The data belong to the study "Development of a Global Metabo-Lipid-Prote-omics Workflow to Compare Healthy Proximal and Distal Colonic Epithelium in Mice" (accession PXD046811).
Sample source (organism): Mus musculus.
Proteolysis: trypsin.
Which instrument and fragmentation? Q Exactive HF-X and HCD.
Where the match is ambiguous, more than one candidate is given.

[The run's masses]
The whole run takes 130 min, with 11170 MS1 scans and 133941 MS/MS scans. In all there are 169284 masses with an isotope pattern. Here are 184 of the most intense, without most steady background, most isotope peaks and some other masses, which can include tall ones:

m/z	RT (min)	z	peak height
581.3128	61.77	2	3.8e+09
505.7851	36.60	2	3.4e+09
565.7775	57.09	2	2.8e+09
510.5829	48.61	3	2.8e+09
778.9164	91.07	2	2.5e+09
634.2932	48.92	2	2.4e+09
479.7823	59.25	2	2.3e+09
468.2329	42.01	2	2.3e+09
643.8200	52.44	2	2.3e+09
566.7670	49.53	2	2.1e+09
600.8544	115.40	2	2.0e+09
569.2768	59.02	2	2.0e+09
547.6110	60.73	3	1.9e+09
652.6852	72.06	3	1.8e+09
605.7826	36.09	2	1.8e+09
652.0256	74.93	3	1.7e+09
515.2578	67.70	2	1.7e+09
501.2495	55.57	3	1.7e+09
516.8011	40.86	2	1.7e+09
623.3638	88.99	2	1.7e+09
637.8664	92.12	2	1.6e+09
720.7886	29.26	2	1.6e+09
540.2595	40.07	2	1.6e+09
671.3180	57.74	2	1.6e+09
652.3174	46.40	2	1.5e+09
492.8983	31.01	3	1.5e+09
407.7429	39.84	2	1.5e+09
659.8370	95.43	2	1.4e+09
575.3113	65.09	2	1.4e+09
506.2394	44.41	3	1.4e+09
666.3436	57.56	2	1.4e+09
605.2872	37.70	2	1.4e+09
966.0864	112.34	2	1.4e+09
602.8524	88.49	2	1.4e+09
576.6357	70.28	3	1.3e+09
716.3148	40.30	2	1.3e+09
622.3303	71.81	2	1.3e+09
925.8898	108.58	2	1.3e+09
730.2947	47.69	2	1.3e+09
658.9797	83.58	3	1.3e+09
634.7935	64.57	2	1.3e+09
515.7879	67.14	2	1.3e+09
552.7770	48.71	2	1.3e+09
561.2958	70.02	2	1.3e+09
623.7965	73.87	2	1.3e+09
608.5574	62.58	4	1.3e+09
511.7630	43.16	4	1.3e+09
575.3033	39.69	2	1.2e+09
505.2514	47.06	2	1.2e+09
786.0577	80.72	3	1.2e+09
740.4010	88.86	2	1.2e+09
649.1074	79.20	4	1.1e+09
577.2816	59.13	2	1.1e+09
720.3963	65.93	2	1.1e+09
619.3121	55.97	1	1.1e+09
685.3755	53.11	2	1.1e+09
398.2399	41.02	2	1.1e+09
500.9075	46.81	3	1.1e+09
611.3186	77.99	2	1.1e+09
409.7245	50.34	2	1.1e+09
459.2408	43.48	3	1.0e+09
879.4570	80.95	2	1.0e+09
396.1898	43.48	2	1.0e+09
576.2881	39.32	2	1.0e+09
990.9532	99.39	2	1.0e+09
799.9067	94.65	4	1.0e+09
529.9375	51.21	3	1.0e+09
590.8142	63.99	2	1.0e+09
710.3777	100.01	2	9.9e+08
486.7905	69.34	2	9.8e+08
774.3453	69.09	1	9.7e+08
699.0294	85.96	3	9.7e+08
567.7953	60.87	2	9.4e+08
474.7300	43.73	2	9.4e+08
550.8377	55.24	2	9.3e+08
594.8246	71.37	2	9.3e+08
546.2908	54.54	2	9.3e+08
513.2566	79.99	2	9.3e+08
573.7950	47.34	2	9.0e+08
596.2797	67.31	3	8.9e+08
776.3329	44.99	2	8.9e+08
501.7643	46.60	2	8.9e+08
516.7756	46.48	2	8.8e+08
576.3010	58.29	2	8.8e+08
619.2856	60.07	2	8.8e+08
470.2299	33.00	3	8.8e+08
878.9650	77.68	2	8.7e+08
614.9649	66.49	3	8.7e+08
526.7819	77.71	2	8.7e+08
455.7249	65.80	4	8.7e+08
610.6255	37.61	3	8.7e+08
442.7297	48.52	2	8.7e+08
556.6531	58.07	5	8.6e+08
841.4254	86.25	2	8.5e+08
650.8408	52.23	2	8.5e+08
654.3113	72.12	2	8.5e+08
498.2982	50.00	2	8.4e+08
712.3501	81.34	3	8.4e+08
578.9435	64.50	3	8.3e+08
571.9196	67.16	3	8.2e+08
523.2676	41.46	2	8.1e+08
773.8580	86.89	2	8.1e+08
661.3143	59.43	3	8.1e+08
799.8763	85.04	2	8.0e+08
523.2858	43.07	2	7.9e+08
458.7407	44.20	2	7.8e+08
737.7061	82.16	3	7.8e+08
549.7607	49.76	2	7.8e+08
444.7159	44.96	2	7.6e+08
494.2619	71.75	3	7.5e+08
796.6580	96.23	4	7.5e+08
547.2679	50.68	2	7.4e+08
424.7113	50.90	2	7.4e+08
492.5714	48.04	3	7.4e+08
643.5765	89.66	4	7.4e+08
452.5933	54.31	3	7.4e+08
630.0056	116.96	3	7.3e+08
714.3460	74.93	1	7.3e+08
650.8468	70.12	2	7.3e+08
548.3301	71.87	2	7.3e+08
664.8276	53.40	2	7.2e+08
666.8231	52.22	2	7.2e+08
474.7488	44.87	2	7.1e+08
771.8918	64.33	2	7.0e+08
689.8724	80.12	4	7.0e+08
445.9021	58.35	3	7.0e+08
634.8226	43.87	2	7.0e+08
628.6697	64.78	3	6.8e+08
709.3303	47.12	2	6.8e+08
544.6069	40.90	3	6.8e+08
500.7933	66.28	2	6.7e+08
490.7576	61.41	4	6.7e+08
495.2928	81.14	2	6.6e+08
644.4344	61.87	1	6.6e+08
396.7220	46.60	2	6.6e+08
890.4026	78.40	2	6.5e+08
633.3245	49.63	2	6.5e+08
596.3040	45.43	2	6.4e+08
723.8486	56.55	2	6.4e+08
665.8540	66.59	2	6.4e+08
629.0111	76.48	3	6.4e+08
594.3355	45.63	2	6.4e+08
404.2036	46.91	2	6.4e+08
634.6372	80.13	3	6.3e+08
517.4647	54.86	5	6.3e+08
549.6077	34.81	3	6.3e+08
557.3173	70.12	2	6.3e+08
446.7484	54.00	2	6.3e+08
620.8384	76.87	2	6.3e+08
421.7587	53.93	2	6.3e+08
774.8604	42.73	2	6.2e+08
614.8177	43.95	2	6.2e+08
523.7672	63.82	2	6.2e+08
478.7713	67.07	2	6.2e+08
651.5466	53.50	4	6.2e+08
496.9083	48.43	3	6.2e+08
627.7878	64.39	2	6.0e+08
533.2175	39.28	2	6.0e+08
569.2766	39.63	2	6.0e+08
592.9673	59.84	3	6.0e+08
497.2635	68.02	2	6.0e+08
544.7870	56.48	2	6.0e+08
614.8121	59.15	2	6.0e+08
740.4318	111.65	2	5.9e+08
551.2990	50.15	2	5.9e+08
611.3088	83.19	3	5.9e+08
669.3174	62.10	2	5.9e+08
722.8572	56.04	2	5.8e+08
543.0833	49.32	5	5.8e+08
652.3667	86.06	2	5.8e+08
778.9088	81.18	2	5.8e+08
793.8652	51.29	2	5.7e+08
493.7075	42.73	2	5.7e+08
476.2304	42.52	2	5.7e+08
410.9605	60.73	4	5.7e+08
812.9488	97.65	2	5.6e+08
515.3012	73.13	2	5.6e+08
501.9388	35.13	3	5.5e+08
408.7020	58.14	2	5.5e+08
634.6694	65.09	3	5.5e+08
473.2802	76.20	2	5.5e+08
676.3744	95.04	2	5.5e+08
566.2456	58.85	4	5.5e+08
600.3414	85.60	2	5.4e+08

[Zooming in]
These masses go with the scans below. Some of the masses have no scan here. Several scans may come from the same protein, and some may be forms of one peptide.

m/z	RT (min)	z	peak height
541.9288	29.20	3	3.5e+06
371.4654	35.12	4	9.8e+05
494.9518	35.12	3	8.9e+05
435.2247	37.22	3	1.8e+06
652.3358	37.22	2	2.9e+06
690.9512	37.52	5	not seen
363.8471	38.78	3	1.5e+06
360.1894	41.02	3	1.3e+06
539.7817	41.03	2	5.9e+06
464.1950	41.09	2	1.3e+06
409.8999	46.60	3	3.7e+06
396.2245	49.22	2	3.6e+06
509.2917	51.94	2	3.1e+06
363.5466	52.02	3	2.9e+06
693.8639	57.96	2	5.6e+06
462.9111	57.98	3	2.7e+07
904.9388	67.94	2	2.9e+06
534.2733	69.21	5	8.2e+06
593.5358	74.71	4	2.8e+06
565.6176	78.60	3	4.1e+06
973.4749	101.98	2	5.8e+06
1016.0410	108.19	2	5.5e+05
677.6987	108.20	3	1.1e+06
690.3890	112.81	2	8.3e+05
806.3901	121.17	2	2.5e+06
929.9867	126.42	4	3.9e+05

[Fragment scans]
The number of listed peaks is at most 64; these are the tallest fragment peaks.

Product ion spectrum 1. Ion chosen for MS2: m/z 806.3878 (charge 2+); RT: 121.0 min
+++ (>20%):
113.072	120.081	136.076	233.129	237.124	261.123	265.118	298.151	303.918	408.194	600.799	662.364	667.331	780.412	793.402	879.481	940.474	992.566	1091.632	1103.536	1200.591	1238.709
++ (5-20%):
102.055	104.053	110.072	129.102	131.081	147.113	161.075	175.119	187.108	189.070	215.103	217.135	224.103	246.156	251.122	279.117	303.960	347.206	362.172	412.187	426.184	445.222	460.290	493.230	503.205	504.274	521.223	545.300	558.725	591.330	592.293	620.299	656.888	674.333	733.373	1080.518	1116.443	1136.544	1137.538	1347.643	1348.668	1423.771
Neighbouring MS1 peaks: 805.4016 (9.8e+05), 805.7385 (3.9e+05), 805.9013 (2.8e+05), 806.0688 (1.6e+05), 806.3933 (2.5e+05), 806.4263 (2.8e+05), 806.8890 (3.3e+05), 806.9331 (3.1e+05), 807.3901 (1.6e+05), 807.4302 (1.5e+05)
Interpreted peaks: 175.119 y1 +R | 246.156 y2 +A | 347.206 y3 +T | 460.290 y4 +L | 591.330 y5 +M | 662.364 y6 +A | 793.402 y7 +M | 940.474 y8 +F | 1103.536 y9 +Y | 1200.591 y10 +P | 600.799 y10^2 | 674.333 y11^2 +F | 265.118 b2 +TY | 412.187 b3 +F | 237.124 a2 | 233.129 int(PY-CO) | 251.122 int(FM-CO) | 261.123 int(PY) | 279.117 int(FM) | 408.194 int(YFP) | 104.053 Imm-M | 120.081 Imm-F | 136.076 Imm-Y
Assignment: TYFPYFMAMLTAR 99%
Further peaks fit a co-eluting peptide: GMGGAFVLVLYDEIK [z=2] - 147.113 y1 | 189.070 b2 | 667.331 y5 | 733.373 b8 | 780.412 y6 | 879.481 y7 | 992.566 y8 | 1091.632 y9 | 1238.709 y10

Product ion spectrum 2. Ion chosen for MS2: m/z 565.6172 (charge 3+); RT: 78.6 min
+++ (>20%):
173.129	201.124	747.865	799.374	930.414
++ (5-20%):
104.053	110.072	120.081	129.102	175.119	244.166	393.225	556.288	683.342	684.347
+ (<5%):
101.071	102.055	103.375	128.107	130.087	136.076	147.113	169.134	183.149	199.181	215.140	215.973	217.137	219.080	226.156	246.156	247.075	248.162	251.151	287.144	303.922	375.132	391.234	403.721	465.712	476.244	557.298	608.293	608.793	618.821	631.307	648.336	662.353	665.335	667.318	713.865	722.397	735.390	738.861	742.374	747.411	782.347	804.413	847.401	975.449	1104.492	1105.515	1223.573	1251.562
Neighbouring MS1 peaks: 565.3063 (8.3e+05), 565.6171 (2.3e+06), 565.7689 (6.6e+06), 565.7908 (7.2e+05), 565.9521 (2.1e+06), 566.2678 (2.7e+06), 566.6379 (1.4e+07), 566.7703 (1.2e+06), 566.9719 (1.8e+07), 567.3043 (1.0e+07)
Interpreted peaks: 147.113 y1 +K | 244.166 y2 +P | 391.234 y3 +F | 648.336 y5 +QE | 618.821 y10^2 | 683.342 y11^2 +E | 747.865 y12^2 +E | 804.413 y13^2 +L | 201.124 b2 +SL | 129.102 y1-H2O | 130.087 y1-NH3 | 226.156 y2-H2O | 631.307 y5-NH3 | 738.861 y12-H2O^2 | 173.129 a2 | 101.071 Imm-Q | 102.055 Imm-E | 120.081 Imm-F
Assignment: SLEEGRDFIQEFPK 99%
Further peaks fit a co-eluting peptide: SLMDQYFAR [z=2] - 175.119 y1 | 246.156 y2 | 393.225 y3 | 556.288 y4 | 684.347 y5 | 799.374 y6 | 930.414 y7

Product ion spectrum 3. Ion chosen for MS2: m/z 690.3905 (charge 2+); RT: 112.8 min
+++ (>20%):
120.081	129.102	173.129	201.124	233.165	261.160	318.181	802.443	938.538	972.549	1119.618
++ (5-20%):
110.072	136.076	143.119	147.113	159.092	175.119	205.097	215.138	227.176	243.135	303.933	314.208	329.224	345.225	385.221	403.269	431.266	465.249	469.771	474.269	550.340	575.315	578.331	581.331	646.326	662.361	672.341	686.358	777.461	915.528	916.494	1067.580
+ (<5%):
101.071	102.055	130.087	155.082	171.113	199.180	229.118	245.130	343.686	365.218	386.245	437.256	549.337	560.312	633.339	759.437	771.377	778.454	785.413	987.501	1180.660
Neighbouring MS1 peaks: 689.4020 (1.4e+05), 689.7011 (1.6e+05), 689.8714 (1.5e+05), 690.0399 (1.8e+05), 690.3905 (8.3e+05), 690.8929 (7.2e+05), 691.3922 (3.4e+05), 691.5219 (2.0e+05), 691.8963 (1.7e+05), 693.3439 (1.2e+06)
Interpreted peaks: 175.119 y1 +R | 345.225 y3 +GL | 474.269 y4 +E | 575.315 y5 +T | 802.443 y7 +LN | 915.528 y8 +L | 972.549 y9 +G | 1119.618 y10 +F | 560.312 y10^2 | 261.160 b2 +FL | 465.249 b4 +FG | 578.331 b5 +L | 785.413 y7-NH3 | 233.165 a2 | 437.256 a4 | 550.340 a5 | 143.119 int(GL-CO) | 171.113 int(GL) | 199.180 int(LL-CO) | 205.097 int(FG) | 227.176 int(LL) | 318.181 int(LFG) | 431.266 int(LFGL) | 102.055 Imm-E | 120.081 Imm-F
Assignment: FLFGLLNTEGLR 99%
Further peaks fit a co-eluting peptide: SLLEPFIYLASK [z=2] - 147.113 y1 | 201.124 b2 | 314.208 b3 | 581.331 y5 | 938.538 y8 | 1067.580 y9 | 1180.660 y10

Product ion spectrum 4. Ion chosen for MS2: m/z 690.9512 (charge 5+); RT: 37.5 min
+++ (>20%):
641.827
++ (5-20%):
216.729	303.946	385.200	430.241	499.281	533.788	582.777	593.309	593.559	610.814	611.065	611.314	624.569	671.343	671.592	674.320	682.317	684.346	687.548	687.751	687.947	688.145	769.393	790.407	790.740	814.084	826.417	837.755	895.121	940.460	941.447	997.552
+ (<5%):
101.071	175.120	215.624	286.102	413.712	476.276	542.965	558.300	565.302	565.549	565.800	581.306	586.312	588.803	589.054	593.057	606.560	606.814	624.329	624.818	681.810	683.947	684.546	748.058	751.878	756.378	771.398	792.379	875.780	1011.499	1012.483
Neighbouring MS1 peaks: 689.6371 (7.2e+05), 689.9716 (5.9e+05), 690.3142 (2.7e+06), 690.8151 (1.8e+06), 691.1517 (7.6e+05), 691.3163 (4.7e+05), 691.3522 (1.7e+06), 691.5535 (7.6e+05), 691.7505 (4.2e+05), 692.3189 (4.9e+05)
Interpreted peaks: 175.120 y1 +R | 430.241 y4 +PSA | 215.624 y4^2 | 558.300 y5 +Q | 769.393 y7 +PN | 385.200 y7^2 | 826.417 y8 +G | 413.712 y8^2 | 940.460 y9 +N | 1011.499 y10 +A | 476.276 b14^3 | 542.965 b16^3 +AE | 581.306 b17^3 +D | 790.407 b22^3 | 814.084 b23^3 +A | 875.780 b25^3 +AN | 687.548 prec-NH3^5 | 101.071 Imm-Q | 687.751 prec-NH3^5 M+1 | 687.947 prec-NH3^5 M+2 | 688.145 prec-NH3^5 M+3 | 790.740 b22^3 M+1
Assignment: RGPARPRPAPAIGEAEDKENQQAANGPNQPSAR 90%

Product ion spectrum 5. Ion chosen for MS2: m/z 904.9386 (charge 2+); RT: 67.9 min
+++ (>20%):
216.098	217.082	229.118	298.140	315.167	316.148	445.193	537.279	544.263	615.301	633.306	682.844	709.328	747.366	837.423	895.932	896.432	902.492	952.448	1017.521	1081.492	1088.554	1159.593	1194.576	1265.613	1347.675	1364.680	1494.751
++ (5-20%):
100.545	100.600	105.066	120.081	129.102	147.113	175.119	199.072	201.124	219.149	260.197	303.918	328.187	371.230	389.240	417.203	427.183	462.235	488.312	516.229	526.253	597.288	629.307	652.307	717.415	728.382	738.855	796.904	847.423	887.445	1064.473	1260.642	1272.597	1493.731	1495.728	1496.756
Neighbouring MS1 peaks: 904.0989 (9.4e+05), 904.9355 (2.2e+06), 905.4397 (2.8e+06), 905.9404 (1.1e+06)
Interpreted peaks: 175.119 y1 +R | 537.279 y4 +NTF | 652.307 y5 +D | 709.328 y6 +G | 837.423 y7 +K | 952.448 y8 +D | 1081.492 y9 +E | 1194.576 y10 +L | 1265.613 y11 +A | 633.306 y11^2 | 1364.680 y12 +V | 682.844 y12^2 | 1493.731 y13 +E | 747.366 y13^2 | 796.904 y14^2 +V | 847.423 y15^2 +T | 217.082 b2 +DT | 316.148 b3 +V | 445.193 b4 +E | 544.263 b5 +V | 615.301 b6 +A | 728.382 b7 +L | 1272.597 b12 | 1064.473 y9-NH3 | 738.855 y13-NH3^2 | 199.072 b2-H2O | 298.140 b3-H2O | 427.183 b4-H2O | 526.253 b5-H2O | 597.288 b6-H2O | 895.932 prec-H2O^2 | 896.432 prec-NH3^2 | 201.124 int(TV) | 216.098 int(NT) | 229.118 int(VE) | 328.187 int(VEV) | 120.081 Imm-F
Assignment: DTVEVALEDKGDNTFR 99%

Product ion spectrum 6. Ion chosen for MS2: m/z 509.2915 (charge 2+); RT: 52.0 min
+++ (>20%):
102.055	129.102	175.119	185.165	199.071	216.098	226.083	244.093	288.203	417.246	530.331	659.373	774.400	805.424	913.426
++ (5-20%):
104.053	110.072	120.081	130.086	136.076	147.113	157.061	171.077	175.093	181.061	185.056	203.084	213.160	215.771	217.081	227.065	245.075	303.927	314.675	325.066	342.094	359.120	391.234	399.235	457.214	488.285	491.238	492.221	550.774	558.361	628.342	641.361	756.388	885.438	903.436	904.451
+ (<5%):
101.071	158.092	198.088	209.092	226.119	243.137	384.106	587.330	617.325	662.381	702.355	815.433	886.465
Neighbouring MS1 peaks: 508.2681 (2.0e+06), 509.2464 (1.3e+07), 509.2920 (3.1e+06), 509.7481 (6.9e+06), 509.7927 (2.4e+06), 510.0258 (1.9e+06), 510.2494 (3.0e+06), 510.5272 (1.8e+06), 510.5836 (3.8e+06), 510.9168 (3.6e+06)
Interpreted peaks: 147.113 y1 +K | 558.361 y6 | 805.424 y8 +SC[Carbamidomethyl] | 213.160 b2 +LV | 129.102 y1-H2O | 130.086 y1-NH3 | 886.465 y9-H2O | 185.165 a2
Assignment: LVSC[Carbamidomethyl]GLVAAK 90%
Further peaks fit a co-eluting peptide: NEDELELR [z=2] - 175.119 y1 | 244.093 b2 | 288.203 y2 | 359.120 b3 | 417.246 y3 | 530.331 y4 | 659.373 y5 | 774.400 y6 | 903.436 y7

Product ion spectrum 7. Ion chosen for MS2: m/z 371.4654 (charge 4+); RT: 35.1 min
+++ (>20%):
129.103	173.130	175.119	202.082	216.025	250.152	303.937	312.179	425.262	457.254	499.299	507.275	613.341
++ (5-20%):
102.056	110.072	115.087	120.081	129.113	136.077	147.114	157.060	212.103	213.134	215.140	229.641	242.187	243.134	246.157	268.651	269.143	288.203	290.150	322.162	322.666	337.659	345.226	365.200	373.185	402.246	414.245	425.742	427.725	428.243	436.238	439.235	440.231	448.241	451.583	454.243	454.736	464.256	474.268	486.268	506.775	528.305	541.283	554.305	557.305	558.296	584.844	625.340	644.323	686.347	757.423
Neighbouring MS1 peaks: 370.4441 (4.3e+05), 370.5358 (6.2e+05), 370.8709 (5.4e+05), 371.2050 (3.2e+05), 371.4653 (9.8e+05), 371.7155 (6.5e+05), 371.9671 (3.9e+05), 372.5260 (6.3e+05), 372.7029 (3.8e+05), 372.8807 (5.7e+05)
Interpreted peaks: 175.119 y1 +R | 288.203 y2 +L | 402.246 y3 +N | 499.299 y4 +P | 250.152 y4^2 | 613.341 y5 +N | 464.256 y8^2 +DAK | 528.305 y9^2 +K | 584.844 y10^2 +L | 457.254 y12^3 +SN | 173.130 a2 | 454.243 int(KNPN) | 129.113 Imm-R
Assignment: ISNLKDAKNPNLR 99%

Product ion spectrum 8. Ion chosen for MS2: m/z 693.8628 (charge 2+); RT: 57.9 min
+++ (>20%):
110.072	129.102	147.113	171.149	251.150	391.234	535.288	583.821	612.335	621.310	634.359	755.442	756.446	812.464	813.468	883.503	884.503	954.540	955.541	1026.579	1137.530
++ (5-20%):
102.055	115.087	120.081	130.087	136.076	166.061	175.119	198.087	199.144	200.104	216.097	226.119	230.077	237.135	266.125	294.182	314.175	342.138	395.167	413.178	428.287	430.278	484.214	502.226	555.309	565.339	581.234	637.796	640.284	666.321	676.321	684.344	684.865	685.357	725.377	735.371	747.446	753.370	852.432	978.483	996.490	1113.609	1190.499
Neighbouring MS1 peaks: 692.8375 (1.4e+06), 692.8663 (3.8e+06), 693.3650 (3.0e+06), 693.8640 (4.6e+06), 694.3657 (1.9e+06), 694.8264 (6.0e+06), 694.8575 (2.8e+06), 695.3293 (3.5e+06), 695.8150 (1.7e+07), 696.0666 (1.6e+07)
Interpreted peaks: 147.113 y1 +K | 294.182 y2 +F | 391.234 y3 +P | 535.288 y5 +GS | 634.359 y6 +V | 747.446 y7 +I | 884.503 y8 +H | 555.309 y10^2 +PQ | 583.821 y11^2 +G | 612.335 y12^2 +G | 640.284 b6 | 753.370 b7 +I | 852.432 b8 +V | 996.490 b10 +GS | 129.102 y1-H2O | 130.087 y1-NH3 | 978.483 b10-H2O | 725.377 a7 | 684.865 prec-H2O^2 | 685.357 prec-NH3^2 | 110.072 Imm-H | 120.081 Imm-F | 136.076 Imm-Y
Assignment: YGGPQHIVGSPFK 99%
Further peaks fit a co-eluting peptide: GSAGSAAAGPVEAAIR [z=2] - 175.119 y1 | 216.097 b3 | 430.278 y4 | 502.226 b7 | 755.442 y7 | 812.464 y8 | 883.503 y9 | 954.540 y10

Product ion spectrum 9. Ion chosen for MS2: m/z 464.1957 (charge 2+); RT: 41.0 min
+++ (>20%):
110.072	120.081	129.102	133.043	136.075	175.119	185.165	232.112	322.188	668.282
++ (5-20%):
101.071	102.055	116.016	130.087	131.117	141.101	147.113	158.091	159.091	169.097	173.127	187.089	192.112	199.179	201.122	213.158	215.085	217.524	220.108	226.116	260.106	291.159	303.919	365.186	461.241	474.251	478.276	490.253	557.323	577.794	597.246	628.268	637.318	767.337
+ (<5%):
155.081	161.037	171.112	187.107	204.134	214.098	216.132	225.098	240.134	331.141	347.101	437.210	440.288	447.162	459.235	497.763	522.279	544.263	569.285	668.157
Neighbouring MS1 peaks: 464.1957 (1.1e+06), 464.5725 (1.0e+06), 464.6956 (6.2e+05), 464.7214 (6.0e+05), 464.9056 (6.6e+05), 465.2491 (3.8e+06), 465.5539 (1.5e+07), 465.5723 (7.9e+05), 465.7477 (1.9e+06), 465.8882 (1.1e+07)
Interpreted peaks: 175.119 y1 +R | 322.188 y2 +F | 437.210 y3 +D | 597.246 y4 +C[Carbamidomethyl] | 668.282 y5 +A | 260.106 b2 +C[Carbamidomethyl]V | 331.141 b3 +A | 158.091 y1-NH3 | 133.043 a1 | 232.112 a2 | 171.112 int(VA) | 347.101 int(AC[Carbamidomethyl]D) | 120.081 Imm-F
Assignment: C[Carbamidomethyl]VAC[Carbamidomethyl]DFR 99%

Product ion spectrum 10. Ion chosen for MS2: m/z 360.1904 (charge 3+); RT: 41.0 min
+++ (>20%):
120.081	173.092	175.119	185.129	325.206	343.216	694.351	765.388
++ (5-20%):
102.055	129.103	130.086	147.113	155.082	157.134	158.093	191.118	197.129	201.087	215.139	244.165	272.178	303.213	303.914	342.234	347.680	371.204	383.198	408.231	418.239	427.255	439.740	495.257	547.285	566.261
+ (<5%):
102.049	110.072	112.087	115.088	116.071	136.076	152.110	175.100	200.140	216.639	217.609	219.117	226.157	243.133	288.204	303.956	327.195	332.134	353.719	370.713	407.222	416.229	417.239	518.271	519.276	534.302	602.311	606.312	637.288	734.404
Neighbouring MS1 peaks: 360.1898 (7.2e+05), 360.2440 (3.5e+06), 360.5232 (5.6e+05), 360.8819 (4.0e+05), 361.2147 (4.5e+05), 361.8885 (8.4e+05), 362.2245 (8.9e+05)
Interpreted peaks: 147.113 y1 +K | 303.213 y2 +R | 152.110 y2^2 | 418.239 y3 +D | 547.285 y4 +E | 694.351 y5 +F | 347.680 y5^2 | 765.388 y6 +A | 383.198 y6^2 | 439.740 y7^2 +I | 201.087 b2 +AE | 129.103 y1-H2O | 130.086 y1-NH3 | 495.257 y8-H2O^2 | 173.092 a2 | 102.055 Imm-E | 112.087 Imm-R-NH3 | 120.081 Imm-F
Assignment: AEIAFEDRK 99%

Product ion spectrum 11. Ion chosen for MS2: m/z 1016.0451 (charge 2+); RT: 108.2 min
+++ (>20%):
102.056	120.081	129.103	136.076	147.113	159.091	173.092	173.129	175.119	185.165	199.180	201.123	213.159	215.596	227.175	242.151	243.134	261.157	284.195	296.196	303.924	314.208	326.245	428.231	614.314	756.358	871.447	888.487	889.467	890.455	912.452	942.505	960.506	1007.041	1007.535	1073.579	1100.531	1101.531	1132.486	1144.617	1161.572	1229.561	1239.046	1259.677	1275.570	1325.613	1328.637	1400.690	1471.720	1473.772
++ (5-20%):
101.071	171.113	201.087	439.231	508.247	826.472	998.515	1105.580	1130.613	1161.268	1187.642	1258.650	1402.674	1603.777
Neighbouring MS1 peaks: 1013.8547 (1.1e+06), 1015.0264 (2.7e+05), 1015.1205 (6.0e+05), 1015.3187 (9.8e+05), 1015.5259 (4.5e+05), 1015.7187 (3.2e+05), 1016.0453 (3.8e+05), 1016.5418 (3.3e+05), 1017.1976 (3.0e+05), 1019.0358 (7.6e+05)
Interpreted peaks: 147.113 y1 +K | 889.467 y8 | 960.506 y9 +A | 1073.579 y10 +L | 1144.617 y11 +A | 1258.650 y12 +N | 1603.777 y15 +TDE | 227.175 b2 +LI | 314.208 b3 +S | 129.103 y1-H2O | 871.447 y8-H2O | 942.505 y9-H2O | 296.196 b3-H2O | 199.180 a2 | 1007.041 prec-NH3^2 | 242.151 int(LAG) | 102.056 Imm-E | 1007.535 prec-NH3^2 M+1
Assignment: LISLTDENALAGNEELTVK as its M+1 isotope 90%

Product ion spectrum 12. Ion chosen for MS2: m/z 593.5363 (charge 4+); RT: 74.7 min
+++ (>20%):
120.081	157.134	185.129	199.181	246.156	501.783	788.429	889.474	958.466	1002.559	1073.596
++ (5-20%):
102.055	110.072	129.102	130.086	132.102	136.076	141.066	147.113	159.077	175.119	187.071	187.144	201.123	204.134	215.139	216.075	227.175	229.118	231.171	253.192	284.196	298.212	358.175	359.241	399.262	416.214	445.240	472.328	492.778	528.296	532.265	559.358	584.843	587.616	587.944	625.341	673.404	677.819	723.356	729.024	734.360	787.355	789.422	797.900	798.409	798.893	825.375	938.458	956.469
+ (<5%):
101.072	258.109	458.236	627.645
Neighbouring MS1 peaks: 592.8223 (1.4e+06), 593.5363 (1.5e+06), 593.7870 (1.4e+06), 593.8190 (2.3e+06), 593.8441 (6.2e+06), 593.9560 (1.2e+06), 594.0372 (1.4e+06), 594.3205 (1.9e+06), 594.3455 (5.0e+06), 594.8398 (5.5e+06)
Interpreted peaks: 147.113 y1 +K | 677.819 y11^2 | 734.360 y12^2 +I | 729.024 y18^3 | 187.071 b2 +GE | 258.109 b3 +A | 129.102 y1-H2O | 130.086 y1-NH3 | 159.077 a2 | 102.055 Imm-E | 110.072 Imm-H | 120.081 Imm-F | 136.076 Imm-Y
Assignment: GEAVRDFEIIDNHDYSYTVK 90%
Further peaks fit a co-eluting peptide: IALTDNSLIAR [z=2] - 175.119 y1 | 185.129 b2 | 246.156 y2 | 298.212 b3 | 359.241 y3 | 399.262 b4 | 472.328 y4 | 559.358 y5 | 673.404 y6 | 788.429 y7 | 889.474 y8 | 1002.559 y9 | 1073.596 y10

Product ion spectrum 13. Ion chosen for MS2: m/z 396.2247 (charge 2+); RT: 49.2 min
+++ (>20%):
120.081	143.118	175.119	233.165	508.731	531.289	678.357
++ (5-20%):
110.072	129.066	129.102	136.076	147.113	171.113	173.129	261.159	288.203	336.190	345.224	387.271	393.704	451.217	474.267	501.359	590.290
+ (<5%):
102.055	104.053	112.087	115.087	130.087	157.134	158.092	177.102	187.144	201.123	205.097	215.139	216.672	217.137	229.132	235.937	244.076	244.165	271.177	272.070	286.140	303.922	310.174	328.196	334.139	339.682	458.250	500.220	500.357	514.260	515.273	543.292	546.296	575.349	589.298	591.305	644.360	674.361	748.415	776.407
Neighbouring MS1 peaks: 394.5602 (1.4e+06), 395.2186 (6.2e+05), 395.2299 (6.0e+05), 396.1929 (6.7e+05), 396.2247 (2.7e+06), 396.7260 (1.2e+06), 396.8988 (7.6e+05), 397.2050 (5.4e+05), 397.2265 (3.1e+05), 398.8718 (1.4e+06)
Interpreted peaks: 175.119 y1 +R | 345.224 y3 +VA | 474.267 y4 +E | 531.289 y5 +G | 678.357 y6 +F | 339.682 y6^2 | 261.159 b2 +IF | 546.296 b5 +GEV | 158.092 y1-NH3 | 229.132 y2-NH3 | 328.196 y3-NH3 | 514.260 y5-NH3 | 233.165 a2 | 143.118 int(VA-CO) | 171.113 int(VA) | 177.102 int(FG-CO) | 205.097 int(FG) | 286.140 int(GEV) | 334.139 int(FGE) | 102.055 Imm-E | 112.087 Imm-R-NH3 | 120.081 Imm-F
Assignment: IFGEVAR 99%

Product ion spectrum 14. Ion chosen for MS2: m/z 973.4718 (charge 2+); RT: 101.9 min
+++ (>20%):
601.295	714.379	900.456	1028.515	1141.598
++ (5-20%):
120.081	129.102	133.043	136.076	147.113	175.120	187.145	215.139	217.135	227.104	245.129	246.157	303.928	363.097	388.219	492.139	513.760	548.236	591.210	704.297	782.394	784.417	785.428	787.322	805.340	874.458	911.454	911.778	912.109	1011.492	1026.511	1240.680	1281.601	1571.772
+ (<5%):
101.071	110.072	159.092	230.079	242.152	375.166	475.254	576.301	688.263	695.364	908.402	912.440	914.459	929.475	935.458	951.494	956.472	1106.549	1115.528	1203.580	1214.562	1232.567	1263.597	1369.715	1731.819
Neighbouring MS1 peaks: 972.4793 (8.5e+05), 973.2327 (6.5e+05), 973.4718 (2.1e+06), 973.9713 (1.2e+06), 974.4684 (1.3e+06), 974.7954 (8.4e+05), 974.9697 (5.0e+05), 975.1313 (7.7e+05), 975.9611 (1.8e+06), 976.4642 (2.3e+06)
Interpreted peaks: 175.120 y1 +R | 246.157 y2 +A | 601.295 y5 +PEE | 714.379 y6 +L | 900.456 y7 +W | 1028.515 y8 +Q | 1141.598 y9 +L | 1240.680 y10 +V | 1369.715 y11 +E | 1731.819 y14 +C[Carbamidomethyl]SD | 215.139 b2 +TI | 375.166 b3 +C[Carbamidomethyl] | 805.340 b7 | 1232.567 b10 +LQW | 1011.492 y8-NH3 | 688.263 b6-H2O | 787.322 b7-H2O | 1214.562 b10-H2O | 187.145 a2 | 227.104 int(PE) | 242.152 int(LQ) | 363.097 int(C[Carbamidomethyl]SD) | 492.139 int(C[Carbamidomethyl]SDE) | 101.071 Imm-Q | 133.043 Imm-C(cam) | 159.092 Imm-W
Assignment: TIC[Carbamidomethyl]SDEVLQWLPEEAR 99%

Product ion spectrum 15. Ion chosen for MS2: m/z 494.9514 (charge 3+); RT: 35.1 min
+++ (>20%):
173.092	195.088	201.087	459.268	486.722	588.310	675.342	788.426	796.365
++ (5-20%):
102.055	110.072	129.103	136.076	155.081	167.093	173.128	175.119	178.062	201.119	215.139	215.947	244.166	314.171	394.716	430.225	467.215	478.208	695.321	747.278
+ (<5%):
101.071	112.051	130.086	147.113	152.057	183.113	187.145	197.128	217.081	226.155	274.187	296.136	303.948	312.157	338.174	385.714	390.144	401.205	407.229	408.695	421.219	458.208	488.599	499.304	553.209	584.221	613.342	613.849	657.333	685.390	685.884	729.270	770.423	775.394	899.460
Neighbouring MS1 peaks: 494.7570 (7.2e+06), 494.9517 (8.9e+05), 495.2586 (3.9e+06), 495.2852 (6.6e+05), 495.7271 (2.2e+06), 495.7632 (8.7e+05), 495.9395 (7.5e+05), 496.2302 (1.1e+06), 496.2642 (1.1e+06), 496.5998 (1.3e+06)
Same neutral mass as scan 7, in a different charge state and at about the same time. Shared peaks include that scan's y1, y4 and y5.
Interpreted peaks: 175.119 y1 +R | 499.304 y4 +PNL | 613.342 y5 +N | 685.390 y12^2 | 201.119 b2 +IS | 183.113 b2-H2O | 173.128 a2
Assignment: ISNLKDAKNPNLR 90%
Further peaks fit a co-eluting peptide: AELSEGQVR [z=2] - 201.087 b2 | 274.187 y2 | 314.171 b3 | 401.205 b4 | 459.268 y4 | 588.310 y5 | 675.342 y6 | 788.426 y7

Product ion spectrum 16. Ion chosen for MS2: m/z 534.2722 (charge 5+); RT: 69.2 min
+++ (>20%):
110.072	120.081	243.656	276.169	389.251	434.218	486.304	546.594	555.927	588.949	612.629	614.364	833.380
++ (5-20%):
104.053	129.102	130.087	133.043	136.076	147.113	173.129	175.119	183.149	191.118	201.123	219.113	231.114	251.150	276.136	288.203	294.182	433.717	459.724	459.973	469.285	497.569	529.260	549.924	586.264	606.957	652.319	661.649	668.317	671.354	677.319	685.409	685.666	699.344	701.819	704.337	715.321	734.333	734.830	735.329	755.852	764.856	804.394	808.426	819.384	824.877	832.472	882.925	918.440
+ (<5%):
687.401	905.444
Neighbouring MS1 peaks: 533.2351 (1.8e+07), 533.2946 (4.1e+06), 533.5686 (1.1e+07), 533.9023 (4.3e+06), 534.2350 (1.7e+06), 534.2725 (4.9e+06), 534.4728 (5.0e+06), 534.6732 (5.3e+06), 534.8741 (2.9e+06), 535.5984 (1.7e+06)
Interpreted peaks: 175.119 y1 +R | 276.169 y2 +T | 389.251 y3 +I | 486.304 y4 +P | 243.656 y4^2 | 614.364 y6 +GA | 832.472 y8 +FA | 715.321 b12^2 | 764.856 b13^2 +V | 833.380 b14^2 +H | 555.927 b14^3 | 882.925 b15^2 +V | 588.949 b15^3 | 918.440 b16^2 +A | 612.629 b16^3 | 661.649 b17^3 +F | 704.337 b19^3 +AG | 755.852 b13-H2O^2 | 824.877 b14-NH3^2 | 133.043 a1 | 173.129 int(TV-CO) | 191.118 int(AF-CO) | 201.123 int(TV) | 219.113 int(AF) | 231.114 int(VM) | 276.136 int(FAG) | 104.053 Imm-M | 110.072 Imm-H | 120.081 Imm-F | 136.076 Imm-Y
Assignment: C[Carbamidomethyl]TYRPVMEGPHTVHVAFAGAPITR 99%

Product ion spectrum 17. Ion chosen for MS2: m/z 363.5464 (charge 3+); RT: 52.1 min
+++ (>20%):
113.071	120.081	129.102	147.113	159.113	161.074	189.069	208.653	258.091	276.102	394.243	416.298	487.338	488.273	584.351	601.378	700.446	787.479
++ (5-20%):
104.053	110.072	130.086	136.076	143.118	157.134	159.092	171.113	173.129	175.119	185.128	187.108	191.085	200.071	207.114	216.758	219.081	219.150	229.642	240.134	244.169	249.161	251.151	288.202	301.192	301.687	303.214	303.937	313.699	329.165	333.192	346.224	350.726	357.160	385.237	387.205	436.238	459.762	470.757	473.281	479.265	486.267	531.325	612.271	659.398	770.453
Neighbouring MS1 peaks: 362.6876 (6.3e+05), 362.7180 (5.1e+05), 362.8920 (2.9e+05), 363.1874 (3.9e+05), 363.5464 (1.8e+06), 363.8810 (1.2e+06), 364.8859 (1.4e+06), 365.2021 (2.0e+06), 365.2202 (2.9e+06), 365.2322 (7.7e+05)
Interpreted peaks: 147.113 y1 +K | 303.214 y2 +R | 416.298 y3 +L | 208.653 y3^2 | 487.338 y4 +A | 244.169 y4^2 | 601.378 y5 +N | 301.192 y5^2 | 700.446 y6 +V | 350.726 y6^2 | 787.479 y7 +S | 394.243 y7^2 | 459.762 y8^2 +M | 488.273 y9^2 +G | 171.113 b2 +IG | 129.102 y1-H2O | 130.086 y1-NH3 | 584.351 y5-NH3 | 770.453 y7-NH3 | 385.237 y7-H2O^2 | 479.265 y9-H2O^2 | 143.118 a2 | 157.134 int(AL-CO) | 159.113 int(SV-CO) | 161.074 int(GM-CO) | 185.128 int(AL) | 187.108 int(SV) | 189.069 int(GM) | 191.085 int(MS-CO) | 219.081 int(MS) | 258.091 int(GMS-H2O) | 276.102 int(GMS) | 104.053 Imm-M
Assignment: IGMSVNALRK 99%

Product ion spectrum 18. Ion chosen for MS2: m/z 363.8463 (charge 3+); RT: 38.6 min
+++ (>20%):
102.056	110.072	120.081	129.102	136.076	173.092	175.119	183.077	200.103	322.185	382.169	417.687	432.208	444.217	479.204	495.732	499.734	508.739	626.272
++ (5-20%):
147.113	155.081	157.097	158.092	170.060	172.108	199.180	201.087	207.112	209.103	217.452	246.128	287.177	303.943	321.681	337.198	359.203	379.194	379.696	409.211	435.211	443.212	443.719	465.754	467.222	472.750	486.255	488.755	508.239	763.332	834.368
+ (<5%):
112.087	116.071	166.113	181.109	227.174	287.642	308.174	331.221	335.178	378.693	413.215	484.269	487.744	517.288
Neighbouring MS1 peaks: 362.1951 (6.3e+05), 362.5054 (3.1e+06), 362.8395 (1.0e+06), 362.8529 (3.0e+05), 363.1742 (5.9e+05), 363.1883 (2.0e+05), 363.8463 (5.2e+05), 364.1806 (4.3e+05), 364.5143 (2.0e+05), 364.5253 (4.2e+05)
Interpreted peaks: 175.119 y1 +R | 479.204 y4 +GSC[Carbamidomethyl] | 626.272 y5 +F | 763.332 y6 +H | 382.169 y6^2 | 834.368 y7 +A | 417.687 y7^2 | 467.222 y8^2 +V | 495.732 y9^2 +G | 157.097 b2 +VG | 158.092 y1-NH3 | 129.102 a2 | 308.174 int(VAH) | 110.072 Imm-H | 112.087 Imm-R-NH3 | 120.081 Imm-F
Assignment: VGVAHFGSC[Carbamidomethyl]R 99%

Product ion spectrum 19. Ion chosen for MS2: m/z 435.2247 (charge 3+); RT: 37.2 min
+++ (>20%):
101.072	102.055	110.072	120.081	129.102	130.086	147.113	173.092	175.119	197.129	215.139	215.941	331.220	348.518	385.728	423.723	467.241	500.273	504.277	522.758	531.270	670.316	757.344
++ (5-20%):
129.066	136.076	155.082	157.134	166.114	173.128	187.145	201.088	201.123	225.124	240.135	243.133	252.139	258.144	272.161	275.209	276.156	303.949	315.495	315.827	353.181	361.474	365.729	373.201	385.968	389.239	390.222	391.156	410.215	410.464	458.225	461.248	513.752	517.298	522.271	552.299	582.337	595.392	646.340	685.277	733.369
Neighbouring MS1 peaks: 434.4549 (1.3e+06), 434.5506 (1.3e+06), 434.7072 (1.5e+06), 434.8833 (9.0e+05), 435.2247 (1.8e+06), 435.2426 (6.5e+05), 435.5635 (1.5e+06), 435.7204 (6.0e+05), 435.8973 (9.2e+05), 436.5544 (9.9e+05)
Interpreted peaks: 175.119 y1 +R | 331.220 y2 +R | 166.114 y2^2 | 252.139 y4^2 +GD | 373.201 y6^2 +LE | 423.723 y7^2 +T | 467.241 y8^2 +S | 531.270 y9^2 +Q | 243.133 b2 +EI | 458.225 b4 +QS | 522.271 y9-H2O^2 | 522.758 y9-NH3^2 | 225.124 b2-H2O | 353.181 b3-H2O | 102.055 a1 | 215.139 a2 | 101.072 Imm-Q
Assignment: EIQSTLEGDRR 99%
Further peaks fit a co-eluting peptide: AEKELSEQIEK [z=3] - 147.113 y1 | 201.088 b2 | 276.156 y2 | 389.239 y3 | 517.298 y4 | 646.340 y5 | 733.369 y6

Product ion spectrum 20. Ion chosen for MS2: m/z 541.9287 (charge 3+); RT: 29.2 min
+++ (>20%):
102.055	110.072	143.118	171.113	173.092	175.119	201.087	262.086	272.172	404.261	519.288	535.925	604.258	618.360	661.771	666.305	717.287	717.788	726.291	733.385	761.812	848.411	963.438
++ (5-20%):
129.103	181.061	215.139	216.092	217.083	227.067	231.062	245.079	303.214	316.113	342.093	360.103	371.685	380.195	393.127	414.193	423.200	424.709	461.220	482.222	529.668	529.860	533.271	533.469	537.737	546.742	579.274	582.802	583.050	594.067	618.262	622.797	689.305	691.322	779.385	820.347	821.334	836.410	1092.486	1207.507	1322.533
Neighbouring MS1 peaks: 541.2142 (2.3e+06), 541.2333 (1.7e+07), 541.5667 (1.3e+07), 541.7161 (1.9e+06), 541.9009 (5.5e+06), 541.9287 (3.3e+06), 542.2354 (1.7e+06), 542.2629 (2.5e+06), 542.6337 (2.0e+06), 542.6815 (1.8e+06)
Interpreted peaks: 175.119 y1 +R | 579.274 y5 | 666.305 y6 +S | 779.385 y7 +L | 836.410 y8 +G | 622.797 y12^2 | 691.322 y13^2 +H | 461.220 y13^3 | 380.195 b3 +ELH | 423.200 b8^2 | 414.193 b8-H2O^2 | 102.055 a1 | 215.139 a2 | 535.925 prec-H2O^3 | 110.072 Imm-H
Assignment: ELHSSPHGLSSESTR 99%
Further peaks fit a co-eluting peptide: NM[Oxidation]MAAC[Carbamidomethyl]DPR [z=2] - 262.086 b2 | 272.172 y2 | 393.127 b3 | 618.262 y5 | 689.305 y6 | 820.347 y7

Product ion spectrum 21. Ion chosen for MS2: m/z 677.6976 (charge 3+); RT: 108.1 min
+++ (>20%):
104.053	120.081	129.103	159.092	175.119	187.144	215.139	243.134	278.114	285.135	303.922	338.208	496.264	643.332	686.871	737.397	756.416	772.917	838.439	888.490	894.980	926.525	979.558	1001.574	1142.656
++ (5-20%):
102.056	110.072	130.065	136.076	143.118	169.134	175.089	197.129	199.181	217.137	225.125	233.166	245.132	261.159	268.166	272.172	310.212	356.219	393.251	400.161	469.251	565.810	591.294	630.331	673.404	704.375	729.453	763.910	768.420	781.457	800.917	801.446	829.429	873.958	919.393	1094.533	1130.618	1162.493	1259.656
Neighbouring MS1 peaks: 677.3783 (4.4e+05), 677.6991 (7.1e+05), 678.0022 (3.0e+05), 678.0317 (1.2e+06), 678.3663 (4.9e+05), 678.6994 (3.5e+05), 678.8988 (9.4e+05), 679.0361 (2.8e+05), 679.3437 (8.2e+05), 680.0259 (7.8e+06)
Interpreted peaks: 175.119 y1 +R | 673.404 y5 | 888.490 y7 +SQ | 1001.574 y8 +L | 1130.618 y9 +E | 565.810 y9^2 | 1259.656 y10 +E | 630.331 y10^2 | 686.871 y11^2 +L | 737.397 y12^2 +T | 772.917 y13^2 +A | 838.439 y14^2 +M | 894.980 y15^2 +L | 243.134 b2 +EL | 356.219 b3 +L | 763.910 y13-H2O^2 | 829.429 y14-H2O^2 | 225.125 b2-H2O | 338.208 b3-H2O | 469.251 b4-H2O | 102.056 a1 | 215.139 a2 | 217.137 int(LM-CO) | 245.132 int(LM) | 104.053 Imm-M
Assignment: ELLMATLEELSQEQLKR 99%
Further peaks fit a co-eluting peptide: FHDFLGDSWGILFSHPR [z=3] - 272.172 y2 | 285.135 b2 | 400.161 b3 | 496.264 y4 | 643.332 y5 | 756.416 y6 | 919.393 b8 | 926.525 y8 | 1162.493 b10

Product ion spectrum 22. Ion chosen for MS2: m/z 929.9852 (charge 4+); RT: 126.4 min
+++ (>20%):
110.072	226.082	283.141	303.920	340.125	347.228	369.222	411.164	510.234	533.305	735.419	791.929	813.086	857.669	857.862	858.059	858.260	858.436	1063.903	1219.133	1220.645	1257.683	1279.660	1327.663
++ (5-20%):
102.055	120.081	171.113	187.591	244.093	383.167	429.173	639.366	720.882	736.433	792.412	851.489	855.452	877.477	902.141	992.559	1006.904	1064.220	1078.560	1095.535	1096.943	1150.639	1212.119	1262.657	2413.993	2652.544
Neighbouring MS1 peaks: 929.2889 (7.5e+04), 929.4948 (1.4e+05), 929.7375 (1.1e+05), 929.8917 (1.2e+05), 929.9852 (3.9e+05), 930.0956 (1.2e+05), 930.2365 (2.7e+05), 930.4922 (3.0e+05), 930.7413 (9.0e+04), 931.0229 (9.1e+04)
Interpreted peaks: 347.228 y3 +SLK | 533.305 y4 +W | 1327.663 y11 | 720.882 y12^2 +L | 877.477 y15^2 +VTL | 1219.133 y21^2 | 813.086 y21^3 | 244.093 b2 +EN | 429.173 b4 +NA | 1279.660 b11 | 226.082 b2-H2O | 340.125 b3-H2O | 411.164 b4-H2O | 510.234 b5-H2O | 1262.657 b11-NH3 | 102.055 a1 | 283.141 int(PGQ) | 110.072 Imm-H | 120.081 Imm-F
Assignment: ENNAVLQIHFLPGQC[Carbamidomethyl]QLVTLLDDNSLHLWSLK as its M+1 isotope 55%; or ENNAVLQ[Deamidated]IHFLPGQC[Carbamidomethyl]QLVTLLDDNSLHLWSLK 25%; or ENNAVLQIHFLPGQC[Carbamidomethyl]Q[Deamidated]LVTLLDDNSLHLWSLK 10%
The 1 Da shift has two readings: isotope or deamidation.

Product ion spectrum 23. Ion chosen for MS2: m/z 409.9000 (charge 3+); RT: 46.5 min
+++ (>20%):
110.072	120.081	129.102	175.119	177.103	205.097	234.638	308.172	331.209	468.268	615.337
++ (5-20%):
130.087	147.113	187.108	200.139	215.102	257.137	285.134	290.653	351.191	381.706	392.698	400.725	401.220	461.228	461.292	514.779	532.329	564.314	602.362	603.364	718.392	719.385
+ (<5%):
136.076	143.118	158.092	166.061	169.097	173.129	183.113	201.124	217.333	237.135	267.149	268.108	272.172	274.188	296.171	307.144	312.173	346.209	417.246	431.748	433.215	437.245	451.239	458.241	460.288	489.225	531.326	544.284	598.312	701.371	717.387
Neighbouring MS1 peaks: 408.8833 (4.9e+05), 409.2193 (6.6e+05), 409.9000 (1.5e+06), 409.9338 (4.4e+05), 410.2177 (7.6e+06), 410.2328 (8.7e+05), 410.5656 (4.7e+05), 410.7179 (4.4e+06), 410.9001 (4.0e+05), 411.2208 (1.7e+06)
Interpreted peaks: 147.113 y1 +K | 346.209 y4 +GAA | 417.246 y5 +A | 564.314 y6 +F | 701.371 y7 +H | 351.191 y7^2 | 400.725 y8^2 +V | 458.241 y9^2 +D | 514.779 y10^2 +L | 200.139 b2 +AK | 129.102 y1-H2O | 130.087 y1-NH3 | 201.124 y2-NH3 | 183.113 b2-NH3 | 110.072 Imm-H | 120.081 Imm-F
Assignment: AKLDVHFAGAAK 99%
Further peaks fit a co-eluting peptide: GFFHGVR [z=2] - 175.119 y1 | 205.097 b2 | 274.188 y2 | 331.209 y3 | 468.268 y4 | 489.225 b4 | 615.337 y5

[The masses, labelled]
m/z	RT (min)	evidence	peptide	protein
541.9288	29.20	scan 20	ELHSSPHGLSSESTR	Kctd17
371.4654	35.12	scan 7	ISNLKDAKNPNLR	Tcea1
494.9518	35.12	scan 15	ISNLKDAKNPNLR	Tcea1
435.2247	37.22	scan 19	EIQSTLEGDRR	Llgl2
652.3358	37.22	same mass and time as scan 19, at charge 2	EIQSTLEGDRR	Llgl2
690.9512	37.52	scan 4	RGPARPRPAPAIGEAEDKENQQAANGPNQPSAR	Ybx3
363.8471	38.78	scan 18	VGVAHFGSC[Carbamidomethyl]R	Llgl2
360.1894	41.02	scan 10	AEIAFEDRK	Flnc
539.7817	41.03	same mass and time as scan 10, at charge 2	AEIAFEDRK	Flnc
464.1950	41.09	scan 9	C[Carbamidomethyl]VAC[Carbamidomethyl]DFR	Cfap418
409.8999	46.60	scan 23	AKLDVHFAGAAK	Flnc
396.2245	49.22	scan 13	IFGEVAR	Mrps33
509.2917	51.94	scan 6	LVSC[Carbamidomethyl]GLVAAK	Nlrp6
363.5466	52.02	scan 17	IGMSVNALRK	Tcea1
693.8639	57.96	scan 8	YGGPQHIVGSPFK	Flnc
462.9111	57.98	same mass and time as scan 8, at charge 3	YGGPQHIVGSPFK	Flnc
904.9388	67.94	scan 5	DTVEVALEDKGDNTFR	Flnc
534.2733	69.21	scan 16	C[Carbamidomethyl]TYRPVMEGPHTVHVAFAGAPITR	Flnc
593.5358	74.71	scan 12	GEAVRDFEIIDNHDYSYTVK	Flnc
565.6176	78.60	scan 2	SLEEGRDFIQEFPK	Nubp2
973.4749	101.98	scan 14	TIC[Carbamidomethyl]SDEVLQWLPEEAR	Llgl2
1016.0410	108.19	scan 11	LISLTDENALAGNEELTVK as its M+1 isotope	Hsp90b1
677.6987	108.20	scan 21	ELLMATLEELSQEQLKR	Nlrp6
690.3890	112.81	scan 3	FLFGLLNTEGLR	Nlrp6
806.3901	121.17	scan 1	TYFPYFMAMLTAR	Tmt1b
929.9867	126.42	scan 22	ENNAVLQIHFLPGQC[Carbamidomethyl]QLVTLLDDNSLHLWSLK as its M+1 isotope (uncertain)	Llgl2

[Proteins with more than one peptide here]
- Scans 3, 6 and 21: 3 peptides of NACHT, LRR and PYD domains-containing protein 6 (Nlrp6, Q91WS2). These scans cover residues 17-33, 544-555 and 671-680 of its 869 residues.
- Scans 5, 8, 10, 12, 16 and 23: 6 peptides of Filamin-C (Flnc, Q8VHX6). These scans cover residues 423-462, 901-932, 2358-2366 and 2578-2590 of its 2726 residues.
- Scans 7, 15 and 17: 2 peptides of Transcription elongation factor A protein 1 (Tcea1, P10711). These scans cover residues 46-55 and 195-207 of its 301 residues.
- Scans 14, 18, 19 and 22: 4 peptides of LLGL scribble cell polarity complex component 2 (Llgl2, Q3TJ91). These scans cover residues 72-103, 168-183, 848-857 and 995-1005 of its 1027 residues.